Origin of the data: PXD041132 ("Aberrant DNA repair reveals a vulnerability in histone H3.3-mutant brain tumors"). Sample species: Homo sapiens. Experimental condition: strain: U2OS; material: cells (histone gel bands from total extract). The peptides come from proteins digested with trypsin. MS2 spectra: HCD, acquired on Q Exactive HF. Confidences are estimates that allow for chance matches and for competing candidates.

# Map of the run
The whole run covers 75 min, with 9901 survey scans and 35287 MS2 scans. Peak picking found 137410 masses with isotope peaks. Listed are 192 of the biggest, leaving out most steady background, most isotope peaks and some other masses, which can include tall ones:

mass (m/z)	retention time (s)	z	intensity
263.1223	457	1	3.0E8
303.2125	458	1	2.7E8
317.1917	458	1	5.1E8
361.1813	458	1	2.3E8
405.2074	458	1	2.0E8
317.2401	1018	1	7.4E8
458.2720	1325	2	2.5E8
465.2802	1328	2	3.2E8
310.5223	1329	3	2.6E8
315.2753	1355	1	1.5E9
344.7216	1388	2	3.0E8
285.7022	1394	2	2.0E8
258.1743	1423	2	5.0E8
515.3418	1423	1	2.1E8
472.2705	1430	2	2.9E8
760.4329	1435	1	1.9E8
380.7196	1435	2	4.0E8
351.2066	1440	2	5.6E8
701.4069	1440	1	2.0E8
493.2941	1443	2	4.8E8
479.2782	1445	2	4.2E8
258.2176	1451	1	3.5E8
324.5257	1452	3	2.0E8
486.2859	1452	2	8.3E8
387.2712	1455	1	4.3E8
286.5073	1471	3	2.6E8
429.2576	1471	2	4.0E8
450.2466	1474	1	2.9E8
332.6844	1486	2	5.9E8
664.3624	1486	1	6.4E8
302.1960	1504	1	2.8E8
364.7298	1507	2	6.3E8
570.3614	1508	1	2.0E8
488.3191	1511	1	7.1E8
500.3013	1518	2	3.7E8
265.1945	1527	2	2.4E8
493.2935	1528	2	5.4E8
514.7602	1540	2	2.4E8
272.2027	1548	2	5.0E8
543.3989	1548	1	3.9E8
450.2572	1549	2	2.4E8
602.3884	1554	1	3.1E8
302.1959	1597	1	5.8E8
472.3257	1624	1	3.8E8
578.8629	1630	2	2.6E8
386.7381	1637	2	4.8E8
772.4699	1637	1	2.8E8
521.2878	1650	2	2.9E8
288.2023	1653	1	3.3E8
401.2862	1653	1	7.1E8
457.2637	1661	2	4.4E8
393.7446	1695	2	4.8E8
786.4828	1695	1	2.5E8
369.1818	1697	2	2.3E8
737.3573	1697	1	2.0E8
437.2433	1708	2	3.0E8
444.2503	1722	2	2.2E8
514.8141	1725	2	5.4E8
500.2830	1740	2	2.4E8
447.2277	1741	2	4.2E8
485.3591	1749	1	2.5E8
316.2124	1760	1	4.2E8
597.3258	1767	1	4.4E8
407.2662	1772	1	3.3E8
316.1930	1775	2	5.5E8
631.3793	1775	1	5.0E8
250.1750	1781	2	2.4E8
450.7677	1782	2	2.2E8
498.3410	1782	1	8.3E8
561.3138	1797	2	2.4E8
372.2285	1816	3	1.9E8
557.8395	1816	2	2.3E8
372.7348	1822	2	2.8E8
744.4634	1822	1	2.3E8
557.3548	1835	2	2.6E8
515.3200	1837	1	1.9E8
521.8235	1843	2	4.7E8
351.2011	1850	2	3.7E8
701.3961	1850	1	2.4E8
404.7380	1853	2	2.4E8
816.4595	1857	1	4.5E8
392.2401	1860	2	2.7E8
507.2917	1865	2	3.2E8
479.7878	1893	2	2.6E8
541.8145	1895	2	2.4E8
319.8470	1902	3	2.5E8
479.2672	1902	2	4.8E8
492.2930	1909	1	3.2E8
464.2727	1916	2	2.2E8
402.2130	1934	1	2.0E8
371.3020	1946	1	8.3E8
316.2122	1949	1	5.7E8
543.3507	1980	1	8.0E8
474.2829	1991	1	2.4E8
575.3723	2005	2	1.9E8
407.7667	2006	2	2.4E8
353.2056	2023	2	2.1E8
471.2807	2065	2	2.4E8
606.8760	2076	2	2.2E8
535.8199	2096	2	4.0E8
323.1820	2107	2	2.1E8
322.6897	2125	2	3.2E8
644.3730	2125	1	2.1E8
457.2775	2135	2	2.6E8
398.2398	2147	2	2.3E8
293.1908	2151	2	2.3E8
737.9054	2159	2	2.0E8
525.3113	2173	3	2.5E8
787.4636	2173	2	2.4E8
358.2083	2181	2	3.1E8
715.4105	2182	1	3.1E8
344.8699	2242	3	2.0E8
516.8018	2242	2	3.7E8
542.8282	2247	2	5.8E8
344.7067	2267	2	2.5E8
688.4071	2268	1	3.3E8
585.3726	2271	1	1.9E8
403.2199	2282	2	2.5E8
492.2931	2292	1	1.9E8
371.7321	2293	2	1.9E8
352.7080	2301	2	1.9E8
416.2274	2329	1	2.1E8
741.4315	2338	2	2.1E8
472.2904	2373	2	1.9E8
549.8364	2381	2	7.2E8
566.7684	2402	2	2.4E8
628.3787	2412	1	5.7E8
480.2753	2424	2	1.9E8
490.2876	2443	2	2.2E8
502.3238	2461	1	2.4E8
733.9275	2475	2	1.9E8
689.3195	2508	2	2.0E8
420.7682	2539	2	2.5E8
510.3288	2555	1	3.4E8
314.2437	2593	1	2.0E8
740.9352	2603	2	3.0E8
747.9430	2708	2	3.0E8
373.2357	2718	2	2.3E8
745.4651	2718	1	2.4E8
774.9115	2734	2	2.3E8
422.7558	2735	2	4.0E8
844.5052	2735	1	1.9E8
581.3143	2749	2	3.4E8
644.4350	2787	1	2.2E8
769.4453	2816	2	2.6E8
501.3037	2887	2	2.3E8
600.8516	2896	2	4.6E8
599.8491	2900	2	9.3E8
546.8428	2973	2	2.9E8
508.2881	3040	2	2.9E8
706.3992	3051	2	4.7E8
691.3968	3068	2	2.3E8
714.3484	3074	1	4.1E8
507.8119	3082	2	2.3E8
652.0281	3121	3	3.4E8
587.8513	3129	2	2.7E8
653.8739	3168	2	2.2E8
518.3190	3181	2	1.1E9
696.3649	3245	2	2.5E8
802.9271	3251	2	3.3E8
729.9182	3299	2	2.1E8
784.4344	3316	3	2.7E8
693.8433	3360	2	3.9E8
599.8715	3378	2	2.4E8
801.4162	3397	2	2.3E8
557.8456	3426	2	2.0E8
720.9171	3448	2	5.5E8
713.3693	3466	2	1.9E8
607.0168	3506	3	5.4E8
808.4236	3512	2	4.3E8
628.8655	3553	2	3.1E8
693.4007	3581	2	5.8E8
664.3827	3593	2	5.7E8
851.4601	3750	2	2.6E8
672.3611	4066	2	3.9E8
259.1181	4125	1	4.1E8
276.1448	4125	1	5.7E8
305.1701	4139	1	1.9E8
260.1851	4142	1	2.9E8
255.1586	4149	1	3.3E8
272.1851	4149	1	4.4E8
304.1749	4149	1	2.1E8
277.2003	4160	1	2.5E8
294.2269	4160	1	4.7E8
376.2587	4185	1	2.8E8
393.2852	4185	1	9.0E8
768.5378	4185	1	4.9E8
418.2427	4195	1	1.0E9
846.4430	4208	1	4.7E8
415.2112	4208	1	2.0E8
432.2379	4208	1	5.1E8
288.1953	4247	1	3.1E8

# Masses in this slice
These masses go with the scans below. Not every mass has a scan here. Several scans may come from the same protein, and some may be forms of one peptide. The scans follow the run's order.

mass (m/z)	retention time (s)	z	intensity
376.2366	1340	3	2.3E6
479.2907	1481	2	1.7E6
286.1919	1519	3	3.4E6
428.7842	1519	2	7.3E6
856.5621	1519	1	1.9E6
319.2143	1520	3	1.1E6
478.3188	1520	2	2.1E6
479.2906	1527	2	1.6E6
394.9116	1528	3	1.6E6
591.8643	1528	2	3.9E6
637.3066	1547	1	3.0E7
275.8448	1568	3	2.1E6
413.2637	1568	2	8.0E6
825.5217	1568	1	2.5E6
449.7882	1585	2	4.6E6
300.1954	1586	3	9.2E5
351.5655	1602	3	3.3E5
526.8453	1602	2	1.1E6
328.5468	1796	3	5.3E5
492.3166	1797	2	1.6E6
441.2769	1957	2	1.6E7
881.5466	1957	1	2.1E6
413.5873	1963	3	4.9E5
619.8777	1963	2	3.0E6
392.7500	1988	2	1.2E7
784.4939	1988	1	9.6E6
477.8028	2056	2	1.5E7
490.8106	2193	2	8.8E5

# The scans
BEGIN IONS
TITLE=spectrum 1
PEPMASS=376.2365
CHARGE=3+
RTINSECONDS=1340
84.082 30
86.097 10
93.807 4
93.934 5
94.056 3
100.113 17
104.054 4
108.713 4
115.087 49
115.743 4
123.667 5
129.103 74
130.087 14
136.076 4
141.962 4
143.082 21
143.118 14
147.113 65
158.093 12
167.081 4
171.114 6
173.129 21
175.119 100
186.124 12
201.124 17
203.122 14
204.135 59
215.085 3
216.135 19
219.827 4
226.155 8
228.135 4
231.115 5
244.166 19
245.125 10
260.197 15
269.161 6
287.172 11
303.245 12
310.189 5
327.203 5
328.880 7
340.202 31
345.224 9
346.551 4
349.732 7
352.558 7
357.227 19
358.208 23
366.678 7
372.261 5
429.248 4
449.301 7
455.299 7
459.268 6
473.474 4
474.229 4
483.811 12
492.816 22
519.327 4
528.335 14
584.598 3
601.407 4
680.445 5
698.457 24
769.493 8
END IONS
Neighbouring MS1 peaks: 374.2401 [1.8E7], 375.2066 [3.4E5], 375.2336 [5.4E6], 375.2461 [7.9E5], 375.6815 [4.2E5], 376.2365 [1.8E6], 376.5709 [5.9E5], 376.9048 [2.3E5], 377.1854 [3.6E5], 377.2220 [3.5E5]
Proposed sequence: AASKAPTKKPK
Assignment confidence: confident
Source protein: Histone H1.0 (H1-0, P07305)
Ions assigned:
y1: 147.113
y2: 244.166
y3: 372.261
y5: 601.407
y6: 698.457
y6²⁺: 349.732
y7: 769.493
y8²⁺: 449.301
y9²⁺: 492.816
y9³⁺: 328.880
y10²⁺: 528.335
y10³⁺: 352.558
b2: 143.082
b4: 358.208
b5: 429.248
y1-H2O: 129.103
y1-NH3: 130.087
y2-H2O: 226.155
y6-H2O: 680.445
y9-H2O²⁺: 483.811
y10-H2O²⁺: 519.327
b4-H2O: 340.202
a2: 115.087
int ASK-H2O: 269.161
int ASK: 287.172
int PTK: 327.203
int PTKK: 455.299
imm K-NH3: 84.082

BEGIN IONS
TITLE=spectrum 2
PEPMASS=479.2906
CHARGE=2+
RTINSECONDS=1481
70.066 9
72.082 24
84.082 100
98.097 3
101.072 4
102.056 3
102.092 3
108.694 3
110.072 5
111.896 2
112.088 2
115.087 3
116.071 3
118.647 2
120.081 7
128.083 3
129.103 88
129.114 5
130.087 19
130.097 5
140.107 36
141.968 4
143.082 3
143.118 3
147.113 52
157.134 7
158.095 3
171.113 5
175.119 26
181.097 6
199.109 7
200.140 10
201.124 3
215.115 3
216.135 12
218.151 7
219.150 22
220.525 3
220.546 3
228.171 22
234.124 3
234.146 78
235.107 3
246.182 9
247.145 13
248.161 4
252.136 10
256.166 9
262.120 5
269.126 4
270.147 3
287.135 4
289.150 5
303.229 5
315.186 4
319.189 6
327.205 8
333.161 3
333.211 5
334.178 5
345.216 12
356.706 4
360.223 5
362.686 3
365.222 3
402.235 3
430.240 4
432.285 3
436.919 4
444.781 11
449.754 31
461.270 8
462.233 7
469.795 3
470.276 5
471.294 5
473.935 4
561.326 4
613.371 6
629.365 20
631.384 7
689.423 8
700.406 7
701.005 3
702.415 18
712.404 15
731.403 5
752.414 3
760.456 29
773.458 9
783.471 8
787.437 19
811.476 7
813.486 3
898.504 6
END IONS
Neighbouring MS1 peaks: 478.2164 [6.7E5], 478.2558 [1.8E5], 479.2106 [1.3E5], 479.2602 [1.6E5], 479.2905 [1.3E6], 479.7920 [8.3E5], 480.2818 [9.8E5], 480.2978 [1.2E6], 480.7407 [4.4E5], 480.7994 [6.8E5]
Proposed sequence: K[+56.0262]AASKAPTK
Assignment confidence: fairly confident
Source protein: Histone H1.0 (H1-0, P07305)
Ions assigned:
y1: 147.113
y2: 248.161
y3: 345.216
y6: 631.384
y7: 702.415
y8: 773.458
b2: 256.166
b3: 327.205
b6: 613.371
b8: 811.476
y1-H2O: 129.103
y1-NH3: 130.087
b4-NH3²⁺: 199.109
a1: 157.134
a2: 228.171
int APT-H2O: 252.136
int APT: 270.147
imm P: 70.066
imm K-NH3: 84.082

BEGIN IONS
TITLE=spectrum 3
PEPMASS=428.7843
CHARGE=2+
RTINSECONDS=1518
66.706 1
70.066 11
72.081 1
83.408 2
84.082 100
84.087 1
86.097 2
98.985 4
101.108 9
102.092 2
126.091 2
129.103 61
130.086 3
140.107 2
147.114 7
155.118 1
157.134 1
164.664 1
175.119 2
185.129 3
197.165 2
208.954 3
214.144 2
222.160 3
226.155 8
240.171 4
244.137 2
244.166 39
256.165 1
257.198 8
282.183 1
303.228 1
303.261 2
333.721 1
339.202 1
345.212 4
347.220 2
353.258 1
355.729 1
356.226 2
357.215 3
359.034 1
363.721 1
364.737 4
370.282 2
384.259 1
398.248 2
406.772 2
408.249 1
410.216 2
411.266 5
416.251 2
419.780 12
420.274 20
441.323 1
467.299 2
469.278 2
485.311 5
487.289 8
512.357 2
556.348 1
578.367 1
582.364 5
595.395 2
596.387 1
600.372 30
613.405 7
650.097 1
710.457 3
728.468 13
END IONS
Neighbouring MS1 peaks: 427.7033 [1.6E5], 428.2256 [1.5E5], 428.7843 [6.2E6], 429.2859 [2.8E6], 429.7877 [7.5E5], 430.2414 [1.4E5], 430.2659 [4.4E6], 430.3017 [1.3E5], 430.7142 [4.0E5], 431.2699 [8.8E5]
Proposed sequence: KKLAATPK
Assignment confidence: confident
Source protein: Histone H1.0 (H1-0, P07305)
Ions assigned:
y1: 147.114
y2: 244.166
y3: 345.212
y4: 416.251
y5: 487.289
y6: 600.372
y7: 728.468
y7²⁺: 364.737
b2: 257.198
b3: 370.282
b4: 441.323
b5: 512.357
b6: 613.405
b7: 710.457
b7²⁺: 355.729
y1-H2O: 129.103
y1-NH3: 130.086
y2-H2O: 226.155
y5-H2O: 469.278
y6-H2O: 582.364
y7-NH3²⁺: 356.226
b2-NH3: 240.171
b3-NH3: 353.258
b6-H2O: 595.395
b7-NH3²⁺: 347.220
a1: 101.108
parent-H2O²⁺: 419.780
parent-NH3²⁺: 420.274
int LA-CO: 157.134
int LA: 185.129
int LAA: 256.165
int LAAT: 357.215
int KLAA: 384.259
imm P: 70.066
imm K-NH3: 84.082
imm L/I: 86.097

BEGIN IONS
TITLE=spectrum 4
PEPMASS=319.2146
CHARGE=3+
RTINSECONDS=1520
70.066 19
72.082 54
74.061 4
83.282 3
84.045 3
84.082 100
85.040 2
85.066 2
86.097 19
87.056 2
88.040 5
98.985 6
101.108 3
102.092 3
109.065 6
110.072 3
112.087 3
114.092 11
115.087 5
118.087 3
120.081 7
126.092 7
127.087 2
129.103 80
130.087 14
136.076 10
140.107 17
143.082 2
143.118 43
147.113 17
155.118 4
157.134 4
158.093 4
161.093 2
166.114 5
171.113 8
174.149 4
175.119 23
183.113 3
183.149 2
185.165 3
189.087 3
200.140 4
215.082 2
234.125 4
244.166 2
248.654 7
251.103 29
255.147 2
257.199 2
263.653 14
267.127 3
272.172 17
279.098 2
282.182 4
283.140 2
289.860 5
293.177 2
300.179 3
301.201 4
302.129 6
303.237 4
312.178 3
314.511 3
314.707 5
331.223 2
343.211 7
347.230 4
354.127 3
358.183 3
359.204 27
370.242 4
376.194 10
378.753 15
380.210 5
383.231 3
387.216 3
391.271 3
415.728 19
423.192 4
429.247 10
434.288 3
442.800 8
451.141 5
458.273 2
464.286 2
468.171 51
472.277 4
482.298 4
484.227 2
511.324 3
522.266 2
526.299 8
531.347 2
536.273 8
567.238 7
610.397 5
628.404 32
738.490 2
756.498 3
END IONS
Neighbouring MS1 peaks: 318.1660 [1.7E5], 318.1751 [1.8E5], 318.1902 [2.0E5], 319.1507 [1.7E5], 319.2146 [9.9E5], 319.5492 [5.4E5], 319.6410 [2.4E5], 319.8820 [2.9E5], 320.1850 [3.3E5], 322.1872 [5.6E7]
Proposed sequence: AKKPK[+56.0262]TVK
Assignment confidence: fairly confident
Source protein: Histone H1.0 (H1-0, P07305)
Ions assigned:
y1: 147.113
y1²⁺: 74.061
y3: 347.230
y4: 531.347
y5: 628.404
y5²⁺: 314.707
y6: 756.498
y6²⁺: 378.753
y7²⁺: 442.800
b2: 200.140
y1-H2O: 129.103
y1-NH3: 130.087
y5-H2O: 610.397
y6-H2O: 738.490
y6-NH3²⁺: 370.242
y7-NH3²⁺: 434.288
b2-NH3: 183.113
int PK[+56.0262]T: 383.231
int PK[+56.0262]TV: 482.298
int KPK[+56.0262]T: 511.324
imm P: 70.066
imm V: 72.082
imm K-NH3: 84.082
imm K: 101.108

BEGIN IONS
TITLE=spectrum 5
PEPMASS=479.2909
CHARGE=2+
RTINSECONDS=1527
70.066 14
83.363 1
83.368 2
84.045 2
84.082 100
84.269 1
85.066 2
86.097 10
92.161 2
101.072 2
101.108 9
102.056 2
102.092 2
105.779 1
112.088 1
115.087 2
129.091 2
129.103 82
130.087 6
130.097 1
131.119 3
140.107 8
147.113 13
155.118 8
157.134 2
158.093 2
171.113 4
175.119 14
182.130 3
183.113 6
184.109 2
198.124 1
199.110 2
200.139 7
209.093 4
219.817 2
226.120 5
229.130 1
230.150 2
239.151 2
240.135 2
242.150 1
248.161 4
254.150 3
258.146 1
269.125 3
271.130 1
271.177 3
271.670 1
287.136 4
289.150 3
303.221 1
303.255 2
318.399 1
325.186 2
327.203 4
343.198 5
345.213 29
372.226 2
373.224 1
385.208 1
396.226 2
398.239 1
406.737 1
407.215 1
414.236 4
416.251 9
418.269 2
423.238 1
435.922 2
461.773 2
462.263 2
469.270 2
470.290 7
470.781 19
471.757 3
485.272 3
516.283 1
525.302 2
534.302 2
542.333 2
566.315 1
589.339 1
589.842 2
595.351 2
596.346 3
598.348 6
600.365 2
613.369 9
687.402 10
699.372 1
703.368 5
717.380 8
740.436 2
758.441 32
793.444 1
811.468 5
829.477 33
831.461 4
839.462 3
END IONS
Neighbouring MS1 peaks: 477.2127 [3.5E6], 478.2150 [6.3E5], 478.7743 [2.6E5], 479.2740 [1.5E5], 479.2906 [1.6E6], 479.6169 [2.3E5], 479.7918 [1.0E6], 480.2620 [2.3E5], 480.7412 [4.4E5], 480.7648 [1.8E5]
Same precursor as scan 2. A modification may sit on another residue here, which would move the fragments between the two sites. Recurring here: scan 2's b6, b8, y1, y2 and y3.
Proposed sequence: KAASK[+56.0262]APTK
Assignment confidence: leaning
Source protein: Histone H1.0 (H1-0, P07305), if the peptide is right
Ions assigned:
y1: 147.113
y2: 248.161
y3: 345.213
y4: 416.251
y6: 687.402
y7: 758.441
y8: 829.477
b2: 200.139
b3: 271.177
b5: 542.333
b5²⁺: 271.670
b6: 613.369
b8: 811.468
y1-H2O: 129.103
y1-NH3: 130.087
y2-H2O: 230.150
y3-H2O: 327.203
y4-H2O: 398.239
y7-H2O: 740.436
b2-H2O: 182.130
b2-NH3: 183.113
b3-NH3: 254.150
b5-NH3: 525.302
b6-H2O: 595.351
b6-NH3: 596.346
a1: 101.108
parent-H2O²⁺: 470.290
parent-NH3²⁺: 470.781
int PT-CO: 171.113
int PT: 199.110
int ASK[+56.0262]-H2O: 325.186
int ASK[+56.0262]: 343.198
int AASK[+56.0262]: 414.236
imm P: 70.066
imm K-NH3: 84.082

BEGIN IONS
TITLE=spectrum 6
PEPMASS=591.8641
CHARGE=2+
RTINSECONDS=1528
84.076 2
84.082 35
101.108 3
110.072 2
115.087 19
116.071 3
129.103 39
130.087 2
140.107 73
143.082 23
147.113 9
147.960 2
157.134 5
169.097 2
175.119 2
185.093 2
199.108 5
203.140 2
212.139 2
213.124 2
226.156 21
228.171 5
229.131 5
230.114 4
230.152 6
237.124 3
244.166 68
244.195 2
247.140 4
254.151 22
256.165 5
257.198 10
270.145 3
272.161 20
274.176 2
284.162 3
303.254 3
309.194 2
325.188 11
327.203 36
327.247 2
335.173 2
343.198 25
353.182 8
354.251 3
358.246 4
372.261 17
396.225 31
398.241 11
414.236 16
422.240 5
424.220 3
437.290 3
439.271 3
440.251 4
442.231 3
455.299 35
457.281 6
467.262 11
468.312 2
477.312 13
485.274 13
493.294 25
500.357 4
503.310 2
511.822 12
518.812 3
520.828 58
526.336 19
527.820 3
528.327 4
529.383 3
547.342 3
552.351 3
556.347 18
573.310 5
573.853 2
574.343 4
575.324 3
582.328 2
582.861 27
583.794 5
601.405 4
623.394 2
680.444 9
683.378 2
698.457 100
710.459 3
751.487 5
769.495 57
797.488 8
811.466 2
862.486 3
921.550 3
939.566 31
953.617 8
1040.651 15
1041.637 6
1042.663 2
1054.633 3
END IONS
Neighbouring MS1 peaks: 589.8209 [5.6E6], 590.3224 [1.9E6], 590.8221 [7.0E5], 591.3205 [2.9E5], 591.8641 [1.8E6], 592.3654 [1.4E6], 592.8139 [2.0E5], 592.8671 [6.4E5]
Compared with scan 1, the neutral mass is about 56.03 Da heavier. The peaks in common include that scan's b2, y1, y2, y3, y5, y6 and y7. Shifted by that mass, divided by the ion's charge: scan 1's b4 to 414.236, b5 to 485.274, y8²⁺ to 477.312, y9²⁺ to 520.828, y10²⁺ to 556.347.
Proposed sequence: AASK[+56.0262]APTKKPK
Assignment confidence: fairly confident
Source protein: Histone H1.0 (H1-0, P07305)
Ions assigned:
y1: 147.113
y2: 244.166
y3: 372.261
y4: 500.357
y5: 601.405
y6: 698.457
y7: 769.495
y8: 953.617
y8²⁺: 477.312
y9: 1040.651
y9²⁺: 520.828
y10²⁺: 556.347
b2: 143.082
b3: 230.114
b4: 414.236
b5: 485.274
b6: 582.328
b7: 683.378
b8: 811.466
b9: 939.566
b10²⁺: 518.812
y1-H2O: 129.103
y1-NH3: 130.087
y2-H2O: 226.156
y3-H2O: 354.251
y6-H2O: 680.444
y7-H2O: 751.487
y8-H2O²⁺: 468.312
y9-H2O²⁺: 511.822
y10-H2O²⁺: 547.342
b4-H2O: 396.225
b5-H2O: 467.262
b9-H2O: 921.550
a2: 115.087
a5: 457.281
parent-H2O²⁺: 582.861
int AP: 169.097
int PT: 199.108
int TK-H2O: 212.139
int K[+56.0262]A-CO: 228.171
int TK: 230.152
int SK[+56.0262]-H2O: 254.151
int K[+56.0262]A: 256.165
int KK: 257.198
int APT: 270.145
int SK[+56.0262]: 272.161
int PTK-H2O: 309.194
int ASK[+56.0262]-H2O: 325.188
int PTK: 327.203
int ASK[+56.0262]: 343.198
int TKK: 358.246
int APTK: 398.241
int SK[+56.0262]AP: 440.251
int PTKK: 455.299
int PTKKP: 552.351
imm K-NH3: 84.082
imm K: 101.108

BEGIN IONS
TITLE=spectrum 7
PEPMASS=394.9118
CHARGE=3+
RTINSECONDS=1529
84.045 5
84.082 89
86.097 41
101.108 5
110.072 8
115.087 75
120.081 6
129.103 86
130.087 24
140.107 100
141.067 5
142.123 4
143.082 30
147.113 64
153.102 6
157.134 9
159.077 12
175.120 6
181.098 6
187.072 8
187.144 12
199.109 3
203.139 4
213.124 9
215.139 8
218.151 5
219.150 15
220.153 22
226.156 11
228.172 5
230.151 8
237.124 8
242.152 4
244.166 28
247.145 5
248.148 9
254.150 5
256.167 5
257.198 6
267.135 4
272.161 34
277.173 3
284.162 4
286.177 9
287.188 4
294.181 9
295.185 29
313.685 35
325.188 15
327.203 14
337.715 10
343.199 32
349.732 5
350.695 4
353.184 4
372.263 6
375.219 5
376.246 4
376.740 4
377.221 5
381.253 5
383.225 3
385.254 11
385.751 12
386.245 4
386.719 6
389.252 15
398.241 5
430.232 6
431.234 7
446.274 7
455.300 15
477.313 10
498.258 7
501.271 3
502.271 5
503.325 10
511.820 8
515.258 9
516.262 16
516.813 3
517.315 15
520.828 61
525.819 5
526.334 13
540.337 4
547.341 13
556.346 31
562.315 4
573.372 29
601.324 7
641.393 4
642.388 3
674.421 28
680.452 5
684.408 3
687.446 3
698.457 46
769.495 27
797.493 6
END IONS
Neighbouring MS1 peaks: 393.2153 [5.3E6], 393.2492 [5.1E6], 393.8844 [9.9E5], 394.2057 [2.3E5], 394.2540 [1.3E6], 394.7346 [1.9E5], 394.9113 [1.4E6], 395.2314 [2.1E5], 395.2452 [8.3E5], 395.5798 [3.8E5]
Same neutral mass as scan 6, in a different charge state and at about the same time. Shared peaks include scan 6's y1, y2, y3, y6, y7, y8²⁺, y9²⁺ and y10²⁺.
Proposed sequence: AASK[+56.0262]APTKKPK
Assignment confidence: fairly confident
Source protein: Histone H1.0 (H1-0, P07305)
Ions assigned:
y1: 147.113
y2: 244.166
y3: 372.263
y6: 698.457
y6²⁺: 349.732
y7: 769.495
y7²⁺: 385.254
y8²⁺: 477.313
y9²⁺: 520.828
y10²⁺: 556.346
b2: 143.082
y1-H2O: 129.103
y1-NH3: 130.087
y2-H2O: 226.156
y6-H2O: 680.452
y7-H2O²⁺: 376.246
y7-NH3²⁺: 376.740
y9-H2O²⁺: 511.820
y10-H2O²⁺: 547.341
b4-NH3²⁺: 199.109
a2: 115.087
int ASK[+56.0262]-H2O: 325.188
int PTK: 327.203
int ASK[+56.0262]: 343.199
int APTK: 398.241
int PTKK: 455.300
imm K-NH3: 84.082
imm K: 101.108

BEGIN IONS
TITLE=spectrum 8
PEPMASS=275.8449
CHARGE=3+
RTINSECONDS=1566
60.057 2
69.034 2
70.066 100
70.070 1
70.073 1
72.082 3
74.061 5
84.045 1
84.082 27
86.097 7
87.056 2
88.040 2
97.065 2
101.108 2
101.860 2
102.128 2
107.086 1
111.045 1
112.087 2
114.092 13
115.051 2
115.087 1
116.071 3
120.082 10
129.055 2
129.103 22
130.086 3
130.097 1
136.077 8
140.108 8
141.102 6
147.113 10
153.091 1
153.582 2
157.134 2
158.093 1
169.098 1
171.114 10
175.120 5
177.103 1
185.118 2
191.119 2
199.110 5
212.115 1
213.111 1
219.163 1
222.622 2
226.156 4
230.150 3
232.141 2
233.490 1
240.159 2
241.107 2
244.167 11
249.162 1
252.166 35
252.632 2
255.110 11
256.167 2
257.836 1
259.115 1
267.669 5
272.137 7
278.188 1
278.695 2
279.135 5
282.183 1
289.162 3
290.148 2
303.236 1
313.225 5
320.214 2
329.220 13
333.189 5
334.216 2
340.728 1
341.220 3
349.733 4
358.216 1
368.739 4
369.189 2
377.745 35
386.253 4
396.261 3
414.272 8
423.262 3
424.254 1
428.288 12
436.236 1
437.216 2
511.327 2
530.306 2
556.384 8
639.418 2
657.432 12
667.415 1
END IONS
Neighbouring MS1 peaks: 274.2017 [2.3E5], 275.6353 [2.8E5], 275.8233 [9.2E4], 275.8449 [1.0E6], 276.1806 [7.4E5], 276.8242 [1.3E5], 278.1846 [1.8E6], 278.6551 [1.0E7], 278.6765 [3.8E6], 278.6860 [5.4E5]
Compared with scan 7, this peptide measures about 357.20 Da lighter. Recurring here: that scan's y1 and y2. Shifted by that mass, divided by the ion's charge: scan 7's y10²⁺ to 377.745 (y6²⁺ here).
Proposed sequence: APTKK[+56.0262]PK
Assignment confidence: fairly confident
Source protein: Histone H1.0 (H1-0, P07305)
Ions assigned:
y1: 147.113
y1²⁺: 74.061
y2: 244.167
y3: 428.288
y4: 556.384
y4²⁺: 278.695
y5: 657.432
y5²⁺: 329.220
y6²⁺: 377.745
y6³⁺: 252.166
b2: 169.098
y1-H2O: 129.103
y1-NH3: 130.086
y2-H2O: 226.156
y5-H2O: 639.418
y5-H2O²⁺: 320.214
y6-H2O²⁺: 368.739
a2: 141.102
int PT-CO: 171.114
int PT: 199.110
int TK: 230.150
int K[+56.0262]P: 282.183
int KK[+56.0262]: 313.225
int TKK[+56.0262]-H2O: 396.261
int TKK[+56.0262]: 414.272
int PTKK[+56.0262]: 511.327
imm P: 70.066
imm K-NH3: 84.082
imm K: 101.108

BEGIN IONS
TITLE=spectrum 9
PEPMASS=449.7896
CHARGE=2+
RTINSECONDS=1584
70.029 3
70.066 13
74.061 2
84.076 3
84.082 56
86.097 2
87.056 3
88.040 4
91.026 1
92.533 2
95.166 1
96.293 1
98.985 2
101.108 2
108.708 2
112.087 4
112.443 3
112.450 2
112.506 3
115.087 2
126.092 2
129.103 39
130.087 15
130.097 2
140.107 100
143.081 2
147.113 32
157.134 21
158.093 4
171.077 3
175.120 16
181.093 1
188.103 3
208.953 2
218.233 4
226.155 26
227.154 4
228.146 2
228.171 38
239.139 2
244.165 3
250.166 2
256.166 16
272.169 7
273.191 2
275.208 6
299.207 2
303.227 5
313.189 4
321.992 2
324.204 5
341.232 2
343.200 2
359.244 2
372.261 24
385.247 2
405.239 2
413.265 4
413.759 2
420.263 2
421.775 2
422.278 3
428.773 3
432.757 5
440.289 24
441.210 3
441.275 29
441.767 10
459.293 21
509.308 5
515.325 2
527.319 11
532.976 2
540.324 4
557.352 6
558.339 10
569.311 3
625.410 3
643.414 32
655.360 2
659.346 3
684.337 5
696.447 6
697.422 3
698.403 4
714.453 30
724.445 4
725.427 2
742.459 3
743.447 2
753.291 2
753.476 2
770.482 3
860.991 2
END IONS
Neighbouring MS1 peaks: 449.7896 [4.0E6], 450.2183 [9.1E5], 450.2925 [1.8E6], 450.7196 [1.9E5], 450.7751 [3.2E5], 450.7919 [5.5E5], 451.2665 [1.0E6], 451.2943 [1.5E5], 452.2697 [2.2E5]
Proposed sequence: K[+56.0262]ASK[+56.0262]PKK
Assignment confidence: fairly confident
Source protein: Histone H1.0 (H1-0, P07305)
Ions assigned:
y1: 147.113
y2: 275.208
y3: 372.261
y5: 643.414
y6: 714.453
b2: 256.166
b3: 343.200
b4: 527.319
y1-H2O: 129.103
y1-NH3: 130.087
y5-H2O: 625.410
y6-H2O: 696.447
y6-NH3: 697.422
b2-NH3: 239.139
b4-H2O: 509.308
a1: 157.134
a2: 228.171
parent-NH3²⁺: 441.275
imm P: 70.066
imm K-NH3: 84.082
imm K: 101.108

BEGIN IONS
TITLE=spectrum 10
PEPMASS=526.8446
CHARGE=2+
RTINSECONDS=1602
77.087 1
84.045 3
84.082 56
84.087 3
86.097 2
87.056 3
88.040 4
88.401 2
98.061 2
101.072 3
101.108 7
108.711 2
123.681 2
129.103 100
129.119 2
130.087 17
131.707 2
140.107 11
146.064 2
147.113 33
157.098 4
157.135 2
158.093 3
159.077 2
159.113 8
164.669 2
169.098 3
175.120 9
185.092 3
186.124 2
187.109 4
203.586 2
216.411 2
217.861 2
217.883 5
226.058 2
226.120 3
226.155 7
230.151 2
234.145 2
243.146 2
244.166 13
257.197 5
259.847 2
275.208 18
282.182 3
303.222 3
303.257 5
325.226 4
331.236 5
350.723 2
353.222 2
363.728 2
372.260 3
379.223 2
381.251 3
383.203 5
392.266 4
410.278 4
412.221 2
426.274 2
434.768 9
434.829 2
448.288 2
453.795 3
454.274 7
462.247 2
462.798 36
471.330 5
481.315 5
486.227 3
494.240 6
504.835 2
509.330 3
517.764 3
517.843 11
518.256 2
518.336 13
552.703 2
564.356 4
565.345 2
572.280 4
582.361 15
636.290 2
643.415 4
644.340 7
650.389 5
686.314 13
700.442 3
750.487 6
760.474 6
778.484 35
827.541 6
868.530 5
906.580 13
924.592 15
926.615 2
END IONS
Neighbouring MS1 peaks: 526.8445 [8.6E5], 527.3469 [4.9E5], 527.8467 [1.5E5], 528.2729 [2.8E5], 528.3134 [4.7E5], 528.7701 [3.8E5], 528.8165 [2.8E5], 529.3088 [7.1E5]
Proposed sequence: KPK[+56.0262]ATPVKK
Assignment confidence: fairly confident
Source protein: Histone H1.0 (H1-0, P07305)
Ions assigned:
y1: 147.113
y2: 275.208
y4: 471.330
y6: 643.415
y7: 827.541
y8: 924.592
y8²⁺: 462.798
b2: 226.155
b3: 410.278
b4: 481.315
b5: 582.361
b7: 778.484
b8: 906.580
b8²⁺: 453.795
y1-H2O: 129.103
y1-NH3: 130.087
y2-H2O: 257.197
b3-H2O: 392.266
b5-H2O: 564.356
b7-H2O: 760.474
a1: 101.108
a7: 750.487
parent-H2O²⁺: 517.843
parent-NH3²⁺: 518.336
int PVK: 325.226
int PK[+56.0262]A: 353.222
int TPVK: 426.274
int PK[+56.0262]ATPV: 650.389
imm K-NH3: 84.082

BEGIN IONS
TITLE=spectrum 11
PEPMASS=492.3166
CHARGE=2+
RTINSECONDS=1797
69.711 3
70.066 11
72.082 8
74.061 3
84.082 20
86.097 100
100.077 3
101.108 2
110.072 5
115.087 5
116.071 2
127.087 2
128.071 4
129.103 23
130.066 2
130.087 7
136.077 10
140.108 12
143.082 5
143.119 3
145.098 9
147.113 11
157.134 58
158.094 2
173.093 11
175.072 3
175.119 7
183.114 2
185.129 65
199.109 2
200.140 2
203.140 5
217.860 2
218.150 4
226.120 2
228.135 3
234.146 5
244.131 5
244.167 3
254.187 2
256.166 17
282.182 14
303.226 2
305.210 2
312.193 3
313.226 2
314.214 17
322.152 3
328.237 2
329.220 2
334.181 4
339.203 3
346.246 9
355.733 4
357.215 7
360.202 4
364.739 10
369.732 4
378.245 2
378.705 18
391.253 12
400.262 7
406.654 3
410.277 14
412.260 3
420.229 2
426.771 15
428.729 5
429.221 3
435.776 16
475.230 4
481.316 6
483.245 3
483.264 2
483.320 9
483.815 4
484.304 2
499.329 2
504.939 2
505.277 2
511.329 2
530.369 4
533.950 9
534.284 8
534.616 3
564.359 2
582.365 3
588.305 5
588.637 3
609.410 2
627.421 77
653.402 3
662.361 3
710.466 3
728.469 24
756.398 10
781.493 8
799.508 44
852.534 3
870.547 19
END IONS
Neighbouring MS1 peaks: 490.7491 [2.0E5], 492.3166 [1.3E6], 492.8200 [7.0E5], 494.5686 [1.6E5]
Proposed sequence: LAATPK[+56.0262]KAK
Assignment confidence: fairly confident
Source protein: Histone H1.0 (H1-0, P07305)
Ions assigned:
y1: 147.113
y2: 218.150
y3: 346.246
y4: 530.369
y5: 627.421
y5²⁺: 314.214
y6: 728.469
y6²⁺: 364.739
y7: 799.508
y7²⁺: 400.262
y8: 870.547
y8²⁺: 435.776
b2: 185.129
b3: 256.166
b4: 357.215
y1-H2O: 129.103
y1-NH3: 130.087
y2-H2O: 200.140
y3-H2O: 328.237
y3-NH3: 329.220
y6-H2O: 710.466
y6-H2O²⁺: 355.733
y7-H2O: 781.493
y7-H2O²⁺: 391.253
y8-H2O: 852.534
y8-H2O²⁺: 426.771
b4-H2O: 339.203
a2: 157.134
int AA-CO: 115.087
int AA: 143.082
int AT-CO: 145.098
int AT: 173.093
int TP: 199.109
int AAT-H2O: 226.120
int AAT: 244.131
int PK[+56.0262]-CO: 254.187
int PK[+56.0262]: 282.182
int K[+56.0262]K: 313.226
int PK[+56.0262]K: 410.277
int PK[+56.0262]KA: 481.316
int TPK[+56.0262]K: 511.329
imm P: 70.066
imm T: 74.061
imm K-NH3: 84.082
imm L/I: 86.097
imm K: 101.108

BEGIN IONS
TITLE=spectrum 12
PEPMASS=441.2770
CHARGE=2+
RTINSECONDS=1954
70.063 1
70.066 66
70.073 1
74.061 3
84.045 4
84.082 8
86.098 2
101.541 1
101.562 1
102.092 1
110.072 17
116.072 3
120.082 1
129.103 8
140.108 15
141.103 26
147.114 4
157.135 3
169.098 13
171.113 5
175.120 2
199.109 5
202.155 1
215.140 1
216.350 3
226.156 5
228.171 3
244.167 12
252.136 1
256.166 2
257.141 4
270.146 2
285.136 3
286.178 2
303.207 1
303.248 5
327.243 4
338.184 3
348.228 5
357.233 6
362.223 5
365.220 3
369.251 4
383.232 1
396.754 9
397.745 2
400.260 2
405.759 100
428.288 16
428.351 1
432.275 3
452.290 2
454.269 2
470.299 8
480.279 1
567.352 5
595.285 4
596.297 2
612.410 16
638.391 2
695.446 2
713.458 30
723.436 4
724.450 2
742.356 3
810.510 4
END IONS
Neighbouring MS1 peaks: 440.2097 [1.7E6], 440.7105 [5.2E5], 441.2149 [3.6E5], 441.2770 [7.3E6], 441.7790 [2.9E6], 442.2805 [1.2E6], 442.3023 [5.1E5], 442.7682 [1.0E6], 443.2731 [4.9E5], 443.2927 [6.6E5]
Relative to scan 8, the neutral mass is about 56.03 Da heavier. Shared peaks include scan 8's b2, y1, y2 and y3. Shifted by that mass, divided by the ion's charge: that scan's y4 to 612.410, y5 to 713.458, y5²⁺ to 357.233, y6²⁺ to 405.759.
Proposed sequence: APTK[+56.0262]K[+56.0262]PK
Assignment confidence: fairly confident
Source protein: Histone H1.0 (H1-0, P07305)
Ions assigned:
y1: 147.114
y2: 244.167
y3: 428.288
y4: 612.410
y5: 713.458
y5²⁺: 357.233
y6: 810.510
y6²⁺: 405.759
b2: 169.098
b3: 270.146
b4: 454.269
b5: 638.391
y1-H2O: 129.103
y2-H2O: 226.156
y5-H2O: 695.446
y5-H2O²⁺: 348.228
y6-H2O²⁺: 396.754
b3-H2O: 252.136
a2: 141.103
parent-H2O²⁺: 432.275
int PT-CO: 171.113
int PT: 199.109
int TK[+56.0262]: 286.178
int PTK[+56.0262]-H2O: 365.220
int K[+56.0262]K[+56.0262]: 369.251
int PTK[+56.0262]: 383.232
int TK[+56.0262]K[+56.0262]-H2O: 452.290
int TK[+56.0262]K[+56.0262]: 470.299
int PTK[+56.0262]K[+56.0262]: 567.352
imm P: 70.066
imm T: 74.061
imm K-NH3: 84.082

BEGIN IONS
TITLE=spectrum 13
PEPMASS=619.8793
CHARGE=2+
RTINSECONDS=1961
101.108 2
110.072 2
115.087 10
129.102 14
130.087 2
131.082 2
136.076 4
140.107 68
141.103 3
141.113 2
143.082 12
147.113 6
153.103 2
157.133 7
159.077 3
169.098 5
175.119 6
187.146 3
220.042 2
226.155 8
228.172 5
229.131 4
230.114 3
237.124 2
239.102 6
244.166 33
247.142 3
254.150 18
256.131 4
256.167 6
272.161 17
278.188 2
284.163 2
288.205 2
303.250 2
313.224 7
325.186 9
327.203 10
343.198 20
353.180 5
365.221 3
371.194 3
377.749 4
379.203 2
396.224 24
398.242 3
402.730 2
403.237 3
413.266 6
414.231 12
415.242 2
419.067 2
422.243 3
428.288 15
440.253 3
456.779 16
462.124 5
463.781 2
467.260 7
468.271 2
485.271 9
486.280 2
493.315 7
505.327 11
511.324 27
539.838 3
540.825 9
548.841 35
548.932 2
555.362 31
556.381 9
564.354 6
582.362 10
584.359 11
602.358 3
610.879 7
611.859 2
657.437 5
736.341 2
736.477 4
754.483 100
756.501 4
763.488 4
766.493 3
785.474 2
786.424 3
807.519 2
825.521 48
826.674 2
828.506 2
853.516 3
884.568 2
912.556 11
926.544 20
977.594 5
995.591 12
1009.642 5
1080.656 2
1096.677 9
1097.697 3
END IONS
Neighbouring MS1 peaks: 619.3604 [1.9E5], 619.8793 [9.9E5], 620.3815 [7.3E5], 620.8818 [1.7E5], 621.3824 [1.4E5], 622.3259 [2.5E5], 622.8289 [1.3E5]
Compared with scan 6, the neutral mass is about 56.03 Da heavier. Recurring here: scan 6's b2, b3, b4, b5, y1 and y2. Shifted by that mass: that scan's b9 to 995.591, y3 to 428.288, y4 to 556.381, y5 to 657.437, y6 to 754.483.
Proposed sequence: AASK[+56.0262]APTKK[+56.0262]PK
Assignment confidence: fairly confident
Source protein: Histone H1.0 (H1-0, P07305)
Ions assigned:
y1: 147.113
y2: 244.166
y3: 428.288
y4: 556.381
y5: 657.437
y6: 754.483
y6²⁺: 377.749
y7: 825.521
y7²⁺: 413.266
y8: 1009.642
y8²⁺: 505.327
y9: 1096.677
y9²⁺: 548.841
y10²⁺: 584.359
b2: 143.082
b3: 230.114
b4: 414.231
b5: 485.271
b9: 995.591
y1-H2O: 129.102
y1-NH3: 130.087
y2-H2O: 226.155
y6-H2O: 736.477
y7-H2O: 807.519
y9-H2O²⁺: 539.838
b4-H2O: 396.224
b5-H2O: 467.260
a2: 115.087
parent-H2O²⁺: 610.879
int AS-CO: 131.082
int AP-CO: 141.103
int AS: 159.077
int AP: 169.098
int K[+56.0262]A-CO: 228.172
int SK[+56.0262]-H2O: 254.150
int K[+56.0262]A: 256.167
int SK[+56.0262]: 272.161
int KK[+56.0262]: 313.224
int ASK[+56.0262]-H2O: 325.186
int PTK: 327.203
int ASK[+56.0262]: 343.198
int APTK: 398.242
int SK[+56.0262]AP: 440.253
int PTKK[+56.0262]: 511.324
imm K: 101.108

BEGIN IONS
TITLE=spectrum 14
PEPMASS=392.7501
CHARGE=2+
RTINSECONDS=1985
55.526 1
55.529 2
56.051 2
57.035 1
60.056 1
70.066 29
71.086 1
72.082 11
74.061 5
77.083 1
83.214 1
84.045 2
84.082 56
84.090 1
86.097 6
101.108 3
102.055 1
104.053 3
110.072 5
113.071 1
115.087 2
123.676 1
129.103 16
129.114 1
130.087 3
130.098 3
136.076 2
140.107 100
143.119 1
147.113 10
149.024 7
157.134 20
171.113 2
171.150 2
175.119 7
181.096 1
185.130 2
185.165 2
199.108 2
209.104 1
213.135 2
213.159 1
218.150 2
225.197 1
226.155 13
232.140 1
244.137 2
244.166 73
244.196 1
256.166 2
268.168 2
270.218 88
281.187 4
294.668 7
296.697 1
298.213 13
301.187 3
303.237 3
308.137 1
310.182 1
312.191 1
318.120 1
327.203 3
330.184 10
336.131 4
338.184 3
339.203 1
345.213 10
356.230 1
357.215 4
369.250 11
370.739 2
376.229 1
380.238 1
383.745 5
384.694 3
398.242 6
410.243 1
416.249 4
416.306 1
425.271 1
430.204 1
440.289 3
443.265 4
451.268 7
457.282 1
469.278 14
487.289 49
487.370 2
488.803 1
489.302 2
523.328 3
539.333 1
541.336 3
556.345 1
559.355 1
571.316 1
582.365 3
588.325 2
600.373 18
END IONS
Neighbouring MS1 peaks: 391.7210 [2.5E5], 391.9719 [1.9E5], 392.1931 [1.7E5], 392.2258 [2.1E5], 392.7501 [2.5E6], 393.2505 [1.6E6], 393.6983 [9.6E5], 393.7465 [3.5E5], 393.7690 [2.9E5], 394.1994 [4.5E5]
Against scan 3, the neutral mass is about 72.07 Da lighter. Shared peaks include scan 3's y1, y2, y3, y4, y5 and y6. Shifted by that mass: that scan's b3 to 298.213 (b2 here), b4 to 369.250 (b3 here), b5 to 440.289 (b4 here), b6 to 541.336 (b5 here).
Proposed sequence: K[+56.0262]LAATPK
Assignment confidence: fairly confident
Source protein: Histone H1.0 (H1-0, P07305)
Ions assigned:
y1: 147.113
y2: 244.166
y3: 345.213
y4: 416.249
y5: 487.289
y6: 600.373
b2: 298.213
b3: 369.250
b4: 440.289
b5: 541.336
y1-H2O: 129.103
y1-NH3: 130.087
y2-H2O: 226.155
y3-H2O: 327.203
y4-H2O: 398.242
y5-H2O: 469.278
y6-H2O: 582.365
b2-NH3: 281.187
b5-H2O: 523.328
a1: 157.134
a2: 270.218
parent-H2O²⁺: 383.745
int TP-CO: 171.113
int TP-H2O: 181.096
int LA: 185.130
int TP: 199.108
int LAA: 256.166
int LAAT: 357.215
imm P: 70.066
imm T: 74.061
imm K-NH3: 84.082
imm L/I: 86.097
imm K: 101.108

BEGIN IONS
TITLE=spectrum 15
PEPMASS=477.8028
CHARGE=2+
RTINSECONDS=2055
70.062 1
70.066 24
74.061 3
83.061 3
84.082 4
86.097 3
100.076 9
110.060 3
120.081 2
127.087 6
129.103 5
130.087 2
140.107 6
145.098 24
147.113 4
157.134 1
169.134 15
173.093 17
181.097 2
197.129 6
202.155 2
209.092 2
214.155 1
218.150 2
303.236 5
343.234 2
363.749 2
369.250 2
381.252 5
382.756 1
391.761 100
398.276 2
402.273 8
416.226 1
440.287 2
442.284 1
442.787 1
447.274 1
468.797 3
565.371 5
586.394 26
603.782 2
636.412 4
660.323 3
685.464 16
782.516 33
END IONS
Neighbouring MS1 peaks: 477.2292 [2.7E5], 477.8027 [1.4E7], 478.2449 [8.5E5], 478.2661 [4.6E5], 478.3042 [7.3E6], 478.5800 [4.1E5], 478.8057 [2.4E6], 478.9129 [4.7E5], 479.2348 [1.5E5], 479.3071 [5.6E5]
Proposed sequence: ATPVK[+56.0262]K[+56.0262]AK
Assignment confidence: fairly confident
Source protein: Histone H1.0 (H1-0, P07305)
Ions assigned:
y1: 147.113
y2: 218.150
y3: 402.273
y4: 586.394
y5: 685.464
y5²⁺: 343.234
y6: 782.516
y6²⁺: 391.761
y7²⁺: 442.284
b2: 173.093
y1-H2O: 129.103
y1-NH3: 130.087
a2: 145.098
parent-H2O²⁺: 468.797
int PV-CO: 169.134
int PV: 197.129
int K[+56.0262]K[+56.0262]: 369.250
int PVK[+56.0262]: 381.252
int K[+56.0262]K[+56.0262]A: 440.287
int PVK[+56.0262]K[+56.0262]: 565.371
int PVK[+56.0262]K[+56.0262]A: 636.412
imm P: 70.066
imm T: 74.061
imm K-NH3: 84.082
y7²⁺ 13C: 442.787

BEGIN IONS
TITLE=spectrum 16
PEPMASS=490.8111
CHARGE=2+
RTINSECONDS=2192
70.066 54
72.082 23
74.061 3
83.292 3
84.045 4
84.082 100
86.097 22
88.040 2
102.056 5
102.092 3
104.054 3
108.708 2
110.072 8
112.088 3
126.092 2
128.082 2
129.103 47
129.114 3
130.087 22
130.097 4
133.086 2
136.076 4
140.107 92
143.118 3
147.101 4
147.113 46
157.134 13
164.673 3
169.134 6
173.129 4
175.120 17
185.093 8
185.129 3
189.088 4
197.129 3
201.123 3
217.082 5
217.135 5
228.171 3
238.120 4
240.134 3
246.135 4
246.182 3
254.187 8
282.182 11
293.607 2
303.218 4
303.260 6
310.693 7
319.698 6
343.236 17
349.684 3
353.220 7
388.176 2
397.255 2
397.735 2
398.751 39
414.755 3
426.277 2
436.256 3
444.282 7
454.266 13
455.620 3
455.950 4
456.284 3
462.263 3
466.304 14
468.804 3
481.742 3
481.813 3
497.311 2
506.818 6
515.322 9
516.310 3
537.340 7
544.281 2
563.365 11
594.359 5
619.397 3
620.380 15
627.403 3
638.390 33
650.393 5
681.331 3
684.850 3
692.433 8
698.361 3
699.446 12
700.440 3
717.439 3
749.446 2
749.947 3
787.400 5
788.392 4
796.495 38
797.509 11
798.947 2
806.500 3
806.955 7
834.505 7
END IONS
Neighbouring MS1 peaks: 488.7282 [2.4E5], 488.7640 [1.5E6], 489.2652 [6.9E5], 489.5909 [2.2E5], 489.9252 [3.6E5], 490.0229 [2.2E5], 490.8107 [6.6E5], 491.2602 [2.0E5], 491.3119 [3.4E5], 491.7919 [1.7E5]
Proposed sequence: [+56.0262]-KPK[+56.0262]ATPVK
Assignment confidence: leaning
Alternatives: K[+56.0262]PK[+56.0262]ATPVK (doubtful)
Source protein: Histone H1.0 (H1-0, P07305)
Ions assigned (first sequence):
y1: 147.113
y2: 246.182
y3: 343.236
y4: 444.282
y5: 515.322
y6: 699.446
y7: 796.495
y7²⁺: 398.751
b1: 185.129
b2: 282.182
b3: 466.304
b4: 537.340
b5: 638.390
b5²⁺: 319.698
b7: 834.505
y1-H2O: 129.103
y1-NH3: 130.087
y2-H2O: 228.171
y4-H2O: 426.277
y5-H2O: 497.311
b5-H2O: 620.380
b5-H2O²⁺: 310.693
b6-H2O: 717.439
a1: 157.134
a2: 254.187
int PV-CO: 169.134
int PV: 197.129
int PK[+56.0262]A: 353.220
int PK[+56.0262]AT: 454.266
int PK[+56.0262]ATPV: 650.393
imm P: 70.066
imm V: 72.082
imm T: 74.061
imm K-NH3: 84.082

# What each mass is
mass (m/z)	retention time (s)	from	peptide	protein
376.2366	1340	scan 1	AASKAPTKKPK	H1-0
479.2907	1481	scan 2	K[+56.0262]AASKAPTK	H1-0
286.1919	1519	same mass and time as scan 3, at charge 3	KKLAATPK	H1-0
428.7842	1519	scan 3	KKLAATPK	H1-0
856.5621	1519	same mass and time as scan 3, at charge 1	KKLAATPK	H1-0
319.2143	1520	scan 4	AKKPK[+56.0262]TVK	H1-0
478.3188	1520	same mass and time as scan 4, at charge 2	AKKPK[+56.0262]TVK	H1-0
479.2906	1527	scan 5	KAASK[+56.0262]APTK (uncertain)	H1-0, if the peptide is right
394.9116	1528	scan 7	AASK[+56.0262]APTKKPK	H1-0
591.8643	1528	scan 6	AASK[+56.0262]APTKKPK	H1-0
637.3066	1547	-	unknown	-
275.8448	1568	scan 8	APTKK[+56.0262]PK	H1-0
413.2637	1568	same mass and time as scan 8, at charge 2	APTKK[+56.0262]PK	H1-0
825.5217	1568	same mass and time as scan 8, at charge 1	APTKK[+56.0262]PK	H1-0
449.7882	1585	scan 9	K[+56.0262]ASK[+56.0262]PKK	H1-0
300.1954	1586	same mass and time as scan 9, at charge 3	K[+56.0262]ASK[+56.0262]PKK	H1-0
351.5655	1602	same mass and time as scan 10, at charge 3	KPK[+56.0262]ATPVKK	H1-0
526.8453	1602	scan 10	KPK[+56.0262]ATPVKK	H1-0
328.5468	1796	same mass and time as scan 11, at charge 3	LAATPK[+56.0262]KAK	H1-0
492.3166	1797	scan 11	LAATPK[+56.0262]KAK	H1-0
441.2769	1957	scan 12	APTK[+56.0262]K[+56.0262]PK	H1-0
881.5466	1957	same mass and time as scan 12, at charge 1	APTK[+56.0262]K[+56.0262]PK	H1-0
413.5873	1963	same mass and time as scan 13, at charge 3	AASK[+56.0262]APTKK[+56.0262]PK	H1-0
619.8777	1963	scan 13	AASK[+56.0262]APTKK[+56.0262]PK	H1-0
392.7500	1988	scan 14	K[+56.0262]LAATPK	H1-0
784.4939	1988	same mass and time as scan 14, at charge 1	K[+56.0262]LAATPK	H1-0
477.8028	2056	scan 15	ATPVK[+56.0262]K[+56.0262]AK	H1-0
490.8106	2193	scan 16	[+56.0262]-KPK[+56.0262]ATPVK (site uncertain)	H1-0

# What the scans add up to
- Scans 1, 2, 3, 4, 6, 7, 8, 9, 10, 11, 12, 13, 14, 15 and 16: 11 peptides of Histone H1.0 (H1-0, P07305). These scans cover residues 122-164 of its 194 residues. Scan 5 may belong here too.